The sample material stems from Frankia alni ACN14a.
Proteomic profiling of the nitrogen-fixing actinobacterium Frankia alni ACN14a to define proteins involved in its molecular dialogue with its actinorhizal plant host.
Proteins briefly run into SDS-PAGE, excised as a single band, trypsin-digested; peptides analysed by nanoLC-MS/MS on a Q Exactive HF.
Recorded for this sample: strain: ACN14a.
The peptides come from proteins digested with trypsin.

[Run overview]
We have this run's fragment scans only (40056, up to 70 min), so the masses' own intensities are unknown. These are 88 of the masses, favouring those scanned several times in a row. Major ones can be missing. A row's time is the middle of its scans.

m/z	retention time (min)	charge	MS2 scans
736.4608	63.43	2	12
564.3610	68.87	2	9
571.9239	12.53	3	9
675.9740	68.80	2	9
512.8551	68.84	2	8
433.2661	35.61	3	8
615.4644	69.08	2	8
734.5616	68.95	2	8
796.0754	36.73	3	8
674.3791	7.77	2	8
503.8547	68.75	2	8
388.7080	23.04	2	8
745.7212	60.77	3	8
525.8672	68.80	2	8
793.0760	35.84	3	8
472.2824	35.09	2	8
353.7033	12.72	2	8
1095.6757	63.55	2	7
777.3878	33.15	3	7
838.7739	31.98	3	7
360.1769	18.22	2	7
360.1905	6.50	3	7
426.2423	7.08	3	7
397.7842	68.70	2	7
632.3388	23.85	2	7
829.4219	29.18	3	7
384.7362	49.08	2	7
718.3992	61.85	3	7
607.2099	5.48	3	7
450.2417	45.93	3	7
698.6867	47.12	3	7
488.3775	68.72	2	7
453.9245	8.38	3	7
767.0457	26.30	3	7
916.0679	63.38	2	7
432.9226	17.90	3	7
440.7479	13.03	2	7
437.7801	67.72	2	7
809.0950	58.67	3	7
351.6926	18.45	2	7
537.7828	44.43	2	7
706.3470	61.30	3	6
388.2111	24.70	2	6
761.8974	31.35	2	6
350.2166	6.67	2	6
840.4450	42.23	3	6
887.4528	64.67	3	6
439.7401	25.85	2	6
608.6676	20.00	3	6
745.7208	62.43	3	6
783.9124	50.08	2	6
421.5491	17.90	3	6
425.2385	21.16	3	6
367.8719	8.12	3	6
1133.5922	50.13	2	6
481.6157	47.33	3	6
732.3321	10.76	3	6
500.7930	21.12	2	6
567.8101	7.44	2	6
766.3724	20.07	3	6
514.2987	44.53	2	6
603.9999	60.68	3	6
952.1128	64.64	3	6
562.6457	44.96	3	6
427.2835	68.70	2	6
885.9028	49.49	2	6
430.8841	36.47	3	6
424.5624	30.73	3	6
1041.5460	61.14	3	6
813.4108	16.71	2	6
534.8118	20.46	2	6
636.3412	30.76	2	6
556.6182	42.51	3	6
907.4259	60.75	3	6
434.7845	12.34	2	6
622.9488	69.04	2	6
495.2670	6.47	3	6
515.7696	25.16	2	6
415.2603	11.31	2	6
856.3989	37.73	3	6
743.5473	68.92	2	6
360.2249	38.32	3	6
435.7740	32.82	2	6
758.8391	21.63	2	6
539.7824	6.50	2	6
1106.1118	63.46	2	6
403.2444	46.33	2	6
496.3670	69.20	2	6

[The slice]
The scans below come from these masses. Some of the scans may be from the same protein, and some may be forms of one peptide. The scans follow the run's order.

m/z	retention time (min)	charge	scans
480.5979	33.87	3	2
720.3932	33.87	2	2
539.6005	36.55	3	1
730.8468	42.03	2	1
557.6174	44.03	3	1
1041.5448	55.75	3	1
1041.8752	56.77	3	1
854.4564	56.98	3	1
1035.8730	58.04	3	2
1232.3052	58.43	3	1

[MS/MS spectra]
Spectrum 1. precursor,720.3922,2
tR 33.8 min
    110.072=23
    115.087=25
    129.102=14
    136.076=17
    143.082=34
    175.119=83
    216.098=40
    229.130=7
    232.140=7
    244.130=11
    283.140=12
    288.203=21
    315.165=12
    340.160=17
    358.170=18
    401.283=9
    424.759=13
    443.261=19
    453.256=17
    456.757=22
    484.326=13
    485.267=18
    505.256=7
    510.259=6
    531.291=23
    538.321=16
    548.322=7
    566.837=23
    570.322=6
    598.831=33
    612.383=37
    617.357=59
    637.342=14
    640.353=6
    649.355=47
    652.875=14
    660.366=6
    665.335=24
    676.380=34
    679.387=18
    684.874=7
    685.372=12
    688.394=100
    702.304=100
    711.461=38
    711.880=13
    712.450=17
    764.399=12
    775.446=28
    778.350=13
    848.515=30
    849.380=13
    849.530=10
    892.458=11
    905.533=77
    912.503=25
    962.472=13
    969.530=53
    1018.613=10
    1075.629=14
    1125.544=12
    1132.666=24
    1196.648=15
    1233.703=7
Assigned peaks:
y1 175.119
y2 288.203
y3 401.283
y4 548.322
y5 676.380
y6 775.446
y7 912.503
y7++ 456.757
y8 969.530
y8++ 485.267
y10++ 570.322
y11 1196.648
y11++ 598.831
y12++ 649.355
y13++ 684.874
b2 143.082
b3 244.130
b5 358.170
b8 665.335
b9 764.399
b10 892.458
y4-CH4SO 484.326
y4-NH3 531.291
y5-CH4SO 612.383
y7-CH4SO++ 424.759
y8-CH4SO 905.533
y9-CH4SO 1018.613
y10-CH4SO 1075.629
y10-CH4SO++ 538.321
y12-CH4SO 1233.703
y12-CH4SO++ 617.357
y12-H2O++ 640.353
y13-CH4SO++ 652.875
b4-H2O 283.140
b5-H2O 340.160
b7-H2O 510.259
a2 115.087
a8 637.342
p-CH4SO++ 688.394
p-NH3++ 711.880
imm(H) 110.072
Likeliest peptide: AATGGLGHVQM(+15.99)ILR
Assignment confidence: confident
Lower-ranked matches: nothing close
Protein: Nitroreductase domain-containing protein (FRAAL1586, Q0RQD4)
Probable second peptide in the scan: SQVYLAASDC(+57.02)AVR/2 at m/z 720.35, with b2 216.098, b3 315.165, y4 505.256, y7 778.350, y9 962.472

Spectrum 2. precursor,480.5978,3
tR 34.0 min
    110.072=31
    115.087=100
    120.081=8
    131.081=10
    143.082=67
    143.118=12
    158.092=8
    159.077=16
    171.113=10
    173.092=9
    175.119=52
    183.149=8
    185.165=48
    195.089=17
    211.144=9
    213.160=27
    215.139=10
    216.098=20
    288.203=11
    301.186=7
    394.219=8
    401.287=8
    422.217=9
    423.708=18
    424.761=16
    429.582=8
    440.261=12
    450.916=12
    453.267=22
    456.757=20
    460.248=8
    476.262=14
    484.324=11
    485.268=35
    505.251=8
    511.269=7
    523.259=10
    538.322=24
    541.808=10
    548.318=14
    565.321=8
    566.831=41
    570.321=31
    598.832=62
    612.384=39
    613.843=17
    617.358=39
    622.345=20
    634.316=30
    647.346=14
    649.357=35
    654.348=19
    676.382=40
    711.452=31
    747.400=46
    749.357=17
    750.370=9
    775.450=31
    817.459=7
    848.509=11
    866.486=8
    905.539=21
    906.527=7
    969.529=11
The same neutral mass as scan 1, in a different charge state and at about the same time. Recurring here: scan 1's y5, y6, y7++, y8, y8++, y10++, y11++ and y12++.
Assigned peaks:
y1 175.119
y2 288.203
y3 401.287
y4 548.318
y5 676.382
y6 775.450
y7++ 456.757
y8 969.529
y8++ 485.268
y9++ 541.808
y10++ 570.321
y11++ 598.832
y12++ 649.357
b2 143.082
y1-NH3 158.092
y4-CH4SO 484.324
y5-CH4SO 612.384
y6-CH4SO 711.452
y7-CH4SO 848.509
y7-CH4SO++ 424.761
y8-CH4SO++ 453.267
y10-CH4SO++ 538.322
y11-CH4SO++ 566.831
y12-CH4SO++ 617.358
a2 115.087
internal TG-CO 131.081
internal GL-CO 143.118
internal TG 159.077
internal GL 171.113
internal AT 173.092
internal GH 195.089
internal TGG 216.098
internal GHVQ 422.217
imm(H) 110.072
Likeliest peptide: AATGGLGHVQM(+15.99)ILR
Assignment confidence: confident
Lower-ranked matches: nothing close
Protein: Nitroreductase domain-containing protein (FRAAL1586, Q0RQD4)

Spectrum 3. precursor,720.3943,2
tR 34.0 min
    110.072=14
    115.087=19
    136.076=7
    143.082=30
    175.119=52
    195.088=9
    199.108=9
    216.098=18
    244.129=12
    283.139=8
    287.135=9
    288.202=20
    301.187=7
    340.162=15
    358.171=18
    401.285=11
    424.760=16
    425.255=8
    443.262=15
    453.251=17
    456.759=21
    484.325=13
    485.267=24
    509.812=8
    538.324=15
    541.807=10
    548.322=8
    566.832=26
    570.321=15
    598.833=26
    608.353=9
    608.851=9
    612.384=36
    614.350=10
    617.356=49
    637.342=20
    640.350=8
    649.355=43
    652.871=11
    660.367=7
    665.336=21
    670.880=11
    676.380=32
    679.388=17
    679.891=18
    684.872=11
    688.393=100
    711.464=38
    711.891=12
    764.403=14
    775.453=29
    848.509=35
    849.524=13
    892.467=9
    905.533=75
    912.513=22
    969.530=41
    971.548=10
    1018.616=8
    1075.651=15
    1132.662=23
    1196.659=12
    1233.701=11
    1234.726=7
Same neutral mass as scan 2, at another charge and at about the same time. Recurring here: scan 2's y6, y7++, y8, y8++, y9++, y10++, y11++ and y12++.
Assigned peaks:
y1 175.119
y2 288.202
y3 401.285
y4 548.322
y5 676.380
y6 775.453
y7 912.513
y7++ 456.759
y8 969.530
y8++ 485.267
y9++ 541.807
y10++ 570.321
y11 1196.659
y11++ 598.833
y12++ 649.355
y13++ 684.872
b2 143.082
b3 244.129
b5 358.171
b8 665.336
b9 764.403
b10 892.467
y4-CH4SO 484.325
y5-CH4SO 612.384
y7-CH4SO 848.509
y7-CH4SO++ 424.760
y8-CH4SO 905.533
y9-CH4SO 1018.616
y9-CH4SO++ 509.812
y10-CH4SO++ 538.324
y11-CH4SO 1132.662
y11-CH4SO++ 566.832
y12-CH4SO 1233.701
y12-CH4SO++ 617.356
y12-H2O++ 640.350
y13-CH4SO++ 652.871
b4-H2O 283.139
b5-H2O 340.162
b6-H2O 453.251
a2 115.087
a8 637.342
p-CH4SO++ 688.393
internal GH 195.088
internal TGG 216.098
internal ATGG 287.135
imm(H) 110.072
Likeliest peptide: AATGGLGHVQM(+15.99)ILR
Assignment confidence: confident
Lower-ranked matches: nothing close
Protein: Nitroreductase domain-containing protein (FRAAL1586, Q0RQD4)

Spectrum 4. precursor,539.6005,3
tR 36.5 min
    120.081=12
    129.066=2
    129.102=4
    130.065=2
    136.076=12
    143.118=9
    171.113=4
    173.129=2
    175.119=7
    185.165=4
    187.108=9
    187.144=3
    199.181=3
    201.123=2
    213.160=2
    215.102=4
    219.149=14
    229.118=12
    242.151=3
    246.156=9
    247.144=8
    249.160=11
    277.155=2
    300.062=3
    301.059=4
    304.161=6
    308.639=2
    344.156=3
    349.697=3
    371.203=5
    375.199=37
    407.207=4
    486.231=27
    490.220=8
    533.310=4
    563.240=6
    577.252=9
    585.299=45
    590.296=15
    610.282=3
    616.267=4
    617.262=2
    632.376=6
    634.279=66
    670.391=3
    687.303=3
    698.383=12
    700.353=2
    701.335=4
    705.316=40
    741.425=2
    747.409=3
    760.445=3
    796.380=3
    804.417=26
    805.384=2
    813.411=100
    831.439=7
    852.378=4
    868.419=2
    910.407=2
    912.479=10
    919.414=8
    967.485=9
Assigned peaks:
y2 246.156
y3 375.199
y5 577.252
y6 634.279
y7 705.316
y9 919.414
b3 371.203
b4 486.231
b5 585.299
b6 698.383
b6++ 349.697
b7 813.411
b7++ 407.207
b8 912.479
y6-H2O 616.267
y6-H2O++ 308.639
y7-H2O 687.303
y7-H2O++ 344.156
b2-NH3++ 120.081
b7-NH3 796.380
a6 670.391
internal AG 129.066
internal VA-CO 143.118
internal VA 171.113
internal VL-CO 185.165
internal VD-CO 187.108
internal LD-CO 201.123
internal VL 213.160
internal VD 215.102
internal LD 229.118
Likeliest peptide: RVDDVLDVAGSDERA
Assignment confidence: confident
Lower-ranked matches: nothing close
Protein: Nitroreductase domain-containing protein (FRAAL1586, Q0RQD4)

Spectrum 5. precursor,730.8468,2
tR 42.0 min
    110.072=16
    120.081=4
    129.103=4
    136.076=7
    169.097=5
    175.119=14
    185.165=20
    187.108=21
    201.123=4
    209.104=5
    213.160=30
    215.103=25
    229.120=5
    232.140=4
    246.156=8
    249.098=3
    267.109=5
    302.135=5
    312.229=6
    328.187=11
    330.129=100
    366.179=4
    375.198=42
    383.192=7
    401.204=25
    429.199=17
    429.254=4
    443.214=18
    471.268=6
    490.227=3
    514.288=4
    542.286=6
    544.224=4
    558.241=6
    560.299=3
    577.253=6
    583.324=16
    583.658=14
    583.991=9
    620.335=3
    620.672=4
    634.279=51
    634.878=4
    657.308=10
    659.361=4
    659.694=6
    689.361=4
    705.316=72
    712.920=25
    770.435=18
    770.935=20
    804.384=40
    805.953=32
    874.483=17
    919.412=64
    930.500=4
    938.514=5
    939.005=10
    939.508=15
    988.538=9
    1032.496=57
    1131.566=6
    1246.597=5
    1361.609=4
Compared with scan 4, the neutral mass is about 156.10 Da lighter. Recurring here: that scan's y2, y3, y5, y6, y7 and y9. Moved by the same mass: scan 4's b3 to 215.103 (b2 here), b4 to 330.129 (b3 here), b5 to 429.199 (b4 here), b6 to 542.286 (b5 here), b7 to 657.308 (b6 here).
Assigned peaks:
y2 246.156
y3 375.198
y4 490.227
y5 577.253
y6 634.279
y7 705.316
y8 804.384
y9 919.412
y10 1032.496
y11 1131.566
y12 1246.597
y13 1361.609
b2 215.103
b3 330.129
b4 429.199
b5 542.286
b6 657.308
a2 187.108
a3 302.135
a4 401.204
a5 514.288
internal VL-CO 185.165
internal LD-CO 201.123
internal VL 213.160
internal LD 229.120
internal DVL 328.187
internal DDVL 443.214
Likeliest peptide: VDDVLDVAGSDERA
Assignment confidence: confident
Lower-ranked matches: nothing close
Protein: Nitroreductase domain-containing protein (FRAAL1586, Q0RQD4)

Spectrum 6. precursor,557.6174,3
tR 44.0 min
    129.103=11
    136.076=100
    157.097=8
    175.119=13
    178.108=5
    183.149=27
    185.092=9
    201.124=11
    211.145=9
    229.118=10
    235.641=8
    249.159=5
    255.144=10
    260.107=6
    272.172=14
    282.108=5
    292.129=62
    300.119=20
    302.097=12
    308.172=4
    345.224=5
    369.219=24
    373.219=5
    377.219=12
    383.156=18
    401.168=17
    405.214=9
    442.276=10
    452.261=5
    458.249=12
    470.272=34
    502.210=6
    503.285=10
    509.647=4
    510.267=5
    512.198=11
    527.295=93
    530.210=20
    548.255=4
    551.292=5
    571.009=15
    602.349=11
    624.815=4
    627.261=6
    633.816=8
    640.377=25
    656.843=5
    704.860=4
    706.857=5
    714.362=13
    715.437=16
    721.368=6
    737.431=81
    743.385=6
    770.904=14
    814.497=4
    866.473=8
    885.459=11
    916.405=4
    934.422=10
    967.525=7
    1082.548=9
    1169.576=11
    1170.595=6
Assigned peaks:
y1 175.119
y2 272.172
y3 373.219
y4 470.272
y4++ 235.641
y5 527.295
y6 640.377
y7 737.431
y7++ 369.219
y8 866.473
y9 967.525
y10 1082.548
y11 1169.576
y12++ 633.816
b3 292.129
b4 405.214
b9 934.422
y2-NH3 255.144
y3-H2O++ 178.108
y4-H2O 452.261
y5-NH3 510.267
y12-H2O++ 624.815
b9-H2O 916.405
a4 377.219
internal PS-CO 157.097
internal LP-CO 183.149
internal PS 185.092
internal LP 211.145
internal PSD-H2O 282.108
internal PSD 300.119
internal PSDT 401.168
internal PSDTE 530.210
internal PSDTEP 627.261
imm(Y) 136.076
Likeliest peptide: AGYLPSDTEPLGPTPR
Assignment confidence: confident
Lower-ranked matches: nothing close
Protein: Nitroreductase domain-containing protein (FRAAL1586, Q0RQD4)

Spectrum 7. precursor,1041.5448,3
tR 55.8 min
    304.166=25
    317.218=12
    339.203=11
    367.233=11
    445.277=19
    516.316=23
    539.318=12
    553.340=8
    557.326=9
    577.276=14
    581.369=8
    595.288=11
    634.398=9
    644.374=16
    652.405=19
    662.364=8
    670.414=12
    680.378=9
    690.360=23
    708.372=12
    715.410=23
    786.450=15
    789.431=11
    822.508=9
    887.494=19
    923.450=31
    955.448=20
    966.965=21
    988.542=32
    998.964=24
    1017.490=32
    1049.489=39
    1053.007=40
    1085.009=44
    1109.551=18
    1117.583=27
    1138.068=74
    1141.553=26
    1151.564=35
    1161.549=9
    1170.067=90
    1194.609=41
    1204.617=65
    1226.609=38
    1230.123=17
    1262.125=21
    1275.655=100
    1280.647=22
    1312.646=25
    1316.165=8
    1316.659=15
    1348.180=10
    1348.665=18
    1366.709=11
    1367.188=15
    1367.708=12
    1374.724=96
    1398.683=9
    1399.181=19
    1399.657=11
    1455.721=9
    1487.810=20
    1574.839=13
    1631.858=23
Assigned peaks:
y7 923.450
y9 1151.564
y16++ 955.448
y17++ 998.964
y18++ 1049.489
y19++ 1085.009
y20++ 1141.553
y21++ 1170.067
y22++ 1226.609
y23++ 1262.125
y24++ 1312.646
y25++ 1348.180
y26++ 1398.683
b7 670.414
y17-CH4SO++ 966.965
y18-CH4SO++ 1017.490
y19-CH4SO++ 1053.007
y20-CH4SO++ 1109.551
y21-CH4SO++ 1138.068
y21-NH3++ 1161.549
y22-CH4SO++ 1194.609
y23-CH4SO++ 1230.123
y24-CH4SO++ 1280.647
y25-CH4SO++ 1316.165
b6-H2O 581.369
b7-H2O 652.405
b9-H2O 822.508
y25-CH4SO++ isotope 1316.659
y26++ isotope 1399.181
Likeliest peptide: VLLTATALGLATSPM(+15.99)SQAIDVEGMREQFR with an M+1 precursor
Assignment confidence: probable
Lower-ranked matches: nothing close
Protein: Nitroreductase domain-containing protein (FRAAL1586, Q0RQD4)

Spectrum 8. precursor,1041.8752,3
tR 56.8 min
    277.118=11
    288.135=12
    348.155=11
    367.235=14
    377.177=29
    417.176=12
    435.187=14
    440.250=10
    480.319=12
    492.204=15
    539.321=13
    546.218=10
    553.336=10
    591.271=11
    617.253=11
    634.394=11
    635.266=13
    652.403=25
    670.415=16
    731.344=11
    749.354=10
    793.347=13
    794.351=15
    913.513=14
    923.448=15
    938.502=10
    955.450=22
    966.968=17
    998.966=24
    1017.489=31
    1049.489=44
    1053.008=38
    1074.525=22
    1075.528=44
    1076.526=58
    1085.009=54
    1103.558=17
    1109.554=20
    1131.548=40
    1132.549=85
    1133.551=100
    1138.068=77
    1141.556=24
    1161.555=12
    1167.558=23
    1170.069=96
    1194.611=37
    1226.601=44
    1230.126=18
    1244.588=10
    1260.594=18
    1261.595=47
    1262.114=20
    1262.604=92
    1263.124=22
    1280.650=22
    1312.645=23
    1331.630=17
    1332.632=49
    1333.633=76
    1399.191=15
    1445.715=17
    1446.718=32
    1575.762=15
Assigned peaks:
y7 923.448
y16++ 955.450
y17++ 998.966
y18++ 1049.489
y19++ 1085.009
y20++ 1141.556
y21++ 1170.069
y22++ 1226.601
y23++ 1262.114
y24++ 1312.645
b7 670.415
y9-H2O 1133.551
y17-CH4SO++ 966.968
y18-CH4SO++ 1017.489
y19-CH4SO++ 1053.008
y20-CH4SO++ 1109.554
y20-H2O++ 1132.549
y21-CH4SO++ 1138.068
y21-NH3++ 1161.555
y22-CH4SO++ 1194.611
y23-CH4SO++ 1230.126
y24-CH4SO++ 1280.650
y27-NH3++ 1446.718
b5-H2O 480.319
b7-H2O 652.403
Likeliest peptide: VLLTATALGLATSPM(+15.99)SQAIDVEGMREQFR with an M+2 precursor
Assignment confidence: possible
Lower-ranked matches: VLLTATALGLATSPMSQAIDVEGM(+15.99)REQFR with an M+2 precursor, possible
The fragments leave the site open.
Protein: Nitroreductase domain-containing protein (FRAAL1586, Q0RQD4)

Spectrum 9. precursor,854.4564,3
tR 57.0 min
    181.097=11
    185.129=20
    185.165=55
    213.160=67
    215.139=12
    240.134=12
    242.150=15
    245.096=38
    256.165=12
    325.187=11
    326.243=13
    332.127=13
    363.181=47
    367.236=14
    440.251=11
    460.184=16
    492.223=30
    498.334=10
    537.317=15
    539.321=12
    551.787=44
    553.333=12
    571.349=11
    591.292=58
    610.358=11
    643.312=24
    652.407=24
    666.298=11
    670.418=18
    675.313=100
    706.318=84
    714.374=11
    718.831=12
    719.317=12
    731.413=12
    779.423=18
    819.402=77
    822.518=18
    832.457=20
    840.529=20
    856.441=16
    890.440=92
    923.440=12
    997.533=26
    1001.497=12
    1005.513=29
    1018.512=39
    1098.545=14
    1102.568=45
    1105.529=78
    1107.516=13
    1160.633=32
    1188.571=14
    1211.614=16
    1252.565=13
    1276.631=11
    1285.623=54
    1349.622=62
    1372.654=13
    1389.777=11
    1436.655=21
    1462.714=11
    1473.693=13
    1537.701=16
Assigned peaks:
y3 363.181
y4 492.223
y5 591.292
y6 706.318
y7 819.402
y8 890.440
y10 1105.529
y11 1252.565
y12 1349.622
y12++ 675.313
y13 1436.655
y13++ 718.831
y14 1537.701
b2 213.160
b3 326.243
b5 498.334
b7 670.418
y11-CH4SO 1188.571
y12-CH4SO 1285.623
y12-CH4SO++ 643.312
y13-CH4SO 1372.654
y14-CH4SO 1473.693
b7-H2O 652.407
a2 185.165
internal AL 185.129
internal LT 215.139
internal ALG 242.150
internal PM(+15.99) 245.096
internal SPM(+15.99) 332.127
internal PM(+15.99)SQ 460.184
Likeliest peptide: VLLTATALGLATSPM(+15.99)SQAIDVEGMR
Assignment confidence: probable
Lower-ranked matches: nothing close
Protein: Nitroreductase domain-containing protein (FRAAL1586, Q0RQD4)

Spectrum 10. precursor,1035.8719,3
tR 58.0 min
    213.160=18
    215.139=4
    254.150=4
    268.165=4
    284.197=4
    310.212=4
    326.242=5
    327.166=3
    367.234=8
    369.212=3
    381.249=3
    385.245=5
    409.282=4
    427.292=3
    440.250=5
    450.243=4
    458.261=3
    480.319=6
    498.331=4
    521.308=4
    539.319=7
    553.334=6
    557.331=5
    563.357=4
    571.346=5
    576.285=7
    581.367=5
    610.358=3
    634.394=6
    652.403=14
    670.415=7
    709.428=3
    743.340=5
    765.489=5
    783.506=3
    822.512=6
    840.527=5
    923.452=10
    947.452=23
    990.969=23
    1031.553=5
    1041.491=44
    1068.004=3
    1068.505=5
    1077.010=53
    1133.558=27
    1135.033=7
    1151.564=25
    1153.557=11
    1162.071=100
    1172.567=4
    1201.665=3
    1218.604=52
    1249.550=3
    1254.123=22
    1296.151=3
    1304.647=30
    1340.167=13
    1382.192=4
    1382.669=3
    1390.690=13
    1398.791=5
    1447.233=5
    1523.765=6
Against scan 9, the neutral mass is about 544.25 Da heavier. Recurring here: scan 9's b2, b3, b5 and b7. Shifted by that mass, divided by the ion's charge: scan 9's y12++ to 947.452 (y16++ here), y13++ to 990.969 (y17++ here).
Assigned peaks:
y3 450.243
y7 923.452
y9 1151.564
y9++ 576.285
y16++ 947.452
y17++ 990.969
y18++ 1041.491
y19++ 1077.010
y20++ 1133.558
y21++ 1162.071
y22++ 1218.604
y23++ 1254.123
y24++ 1304.647
y25++ 1340.167
y26++ 1390.690
y27++ 1447.233
b2 213.160
b3 326.242
b4 427.292
b5 498.331
b7 670.415
b8 783.506
b9 840.527
y19-H2O++ 1068.004
y19-NH3++ 1068.505
y21-NH3++ 1153.557
b4-H2O 409.282
b5-H2O 480.319
b6-H2O 581.367
b7-H2O 652.403
b8-H2O 765.489
b9-H2O 822.512
internal LT 215.139
internal LGL 284.197
Likeliest peptide: VLLTATALGLATSPMSQAIDVEGMREQFR
Assignment confidence: confident
Lower-ranked matches: nothing close
Protein: Nitroreductase domain-containing protein (FRAAL1586, Q0RQD4)

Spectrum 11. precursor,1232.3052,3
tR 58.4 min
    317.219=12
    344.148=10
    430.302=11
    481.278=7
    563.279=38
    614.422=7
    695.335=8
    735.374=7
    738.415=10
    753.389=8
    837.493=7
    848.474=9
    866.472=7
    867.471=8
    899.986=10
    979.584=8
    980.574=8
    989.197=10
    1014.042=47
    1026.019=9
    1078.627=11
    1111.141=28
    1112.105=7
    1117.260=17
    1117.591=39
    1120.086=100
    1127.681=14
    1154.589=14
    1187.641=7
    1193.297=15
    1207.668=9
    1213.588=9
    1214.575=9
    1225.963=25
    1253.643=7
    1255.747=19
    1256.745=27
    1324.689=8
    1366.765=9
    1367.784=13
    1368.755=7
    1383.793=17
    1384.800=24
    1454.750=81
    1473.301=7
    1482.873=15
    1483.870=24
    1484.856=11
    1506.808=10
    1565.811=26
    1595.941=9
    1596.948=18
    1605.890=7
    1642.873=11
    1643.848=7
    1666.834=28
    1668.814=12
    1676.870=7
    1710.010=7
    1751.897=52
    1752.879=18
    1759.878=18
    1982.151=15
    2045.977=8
Assigned peaks:
y5 563.279
y16 1642.873
y17++ 899.986
y19++ 1014.042
y21++ 1120.086
y25++ 1368.755
y32+++ 1117.260
y34+++ 1193.297
b3 344.148
b14 1454.750
b16 1666.834
b19++ 1026.019
b30++ 1565.811
b34++ 1759.878
p-NH3+++ 1225.963
y32+++ isotope 1117.591
Likeliest peptide: DLDVVGEAGTLLRDPDVERPGILLIGTEADTTADR with an M+2 precursor
Assignment confidence: possible
Lower-ranked matches: nothing close
Protein: Nitroreductase domain-containing protein (FRAAL1586, Q0RQD4), if the peptide is right

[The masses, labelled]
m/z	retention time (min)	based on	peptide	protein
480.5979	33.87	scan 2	AATGGLGHVQM(+15.99)ILR	Nitroreductase domain-containing protein (Q0RQD4)
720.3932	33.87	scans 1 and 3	AATGGLGHVQM(+15.99)ILR	Nitroreductase domain-containing protein (Q0RQD4)
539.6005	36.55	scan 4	RVDDVLDVAGSDERA	Nitroreductase domain-containing protein (Q0RQD4)
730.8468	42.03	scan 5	VDDVLDVAGSDERA	Nitroreductase domain-containing protein (Q0RQD4)
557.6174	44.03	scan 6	AGYLPSDTEPLGPTPR	Nitroreductase domain-containing protein (Q0RQD4)
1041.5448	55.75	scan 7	VLLTATALGLATSPM(+15.99)SQAIDVEGMREQFR with an M+1 precursor	Nitroreductase domain-containing protein (Q0RQD4)
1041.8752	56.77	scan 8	VLLTATALGLATSPM(+15.99)SQAIDVEGMREQFR with an M+2 precursor (site uncertain)	Nitroreductase domain-containing protein (Q0RQD4)
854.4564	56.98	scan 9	VLLTATALGLATSPM(+15.99)SQAIDVEGMR	Nitroreductase domain-containing protein (Q0RQD4)
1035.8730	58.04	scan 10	VLLTATALGLATSPMSQAIDVEGMREQFR	Nitroreductase domain-containing protein (Q0RQD4)
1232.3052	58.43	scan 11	DLDVVGEAGTLLRDPDVERPGILLIGTEADTTADR with an M+2 precursor (uncertain)	Nitroreductase domain-containing protein (Q0RQD4), if the peptide is right

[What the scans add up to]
- Scans 1, 2, 3, 4, 5, 6, 7, 8, 9 and 10: 6 peptides of Nitroreductase domain-containing protein (FRAAL1586, Q0RQD4). These scans cover residues 250-308 and 310-324 of its 324 residues. Scan 11 may belong here too.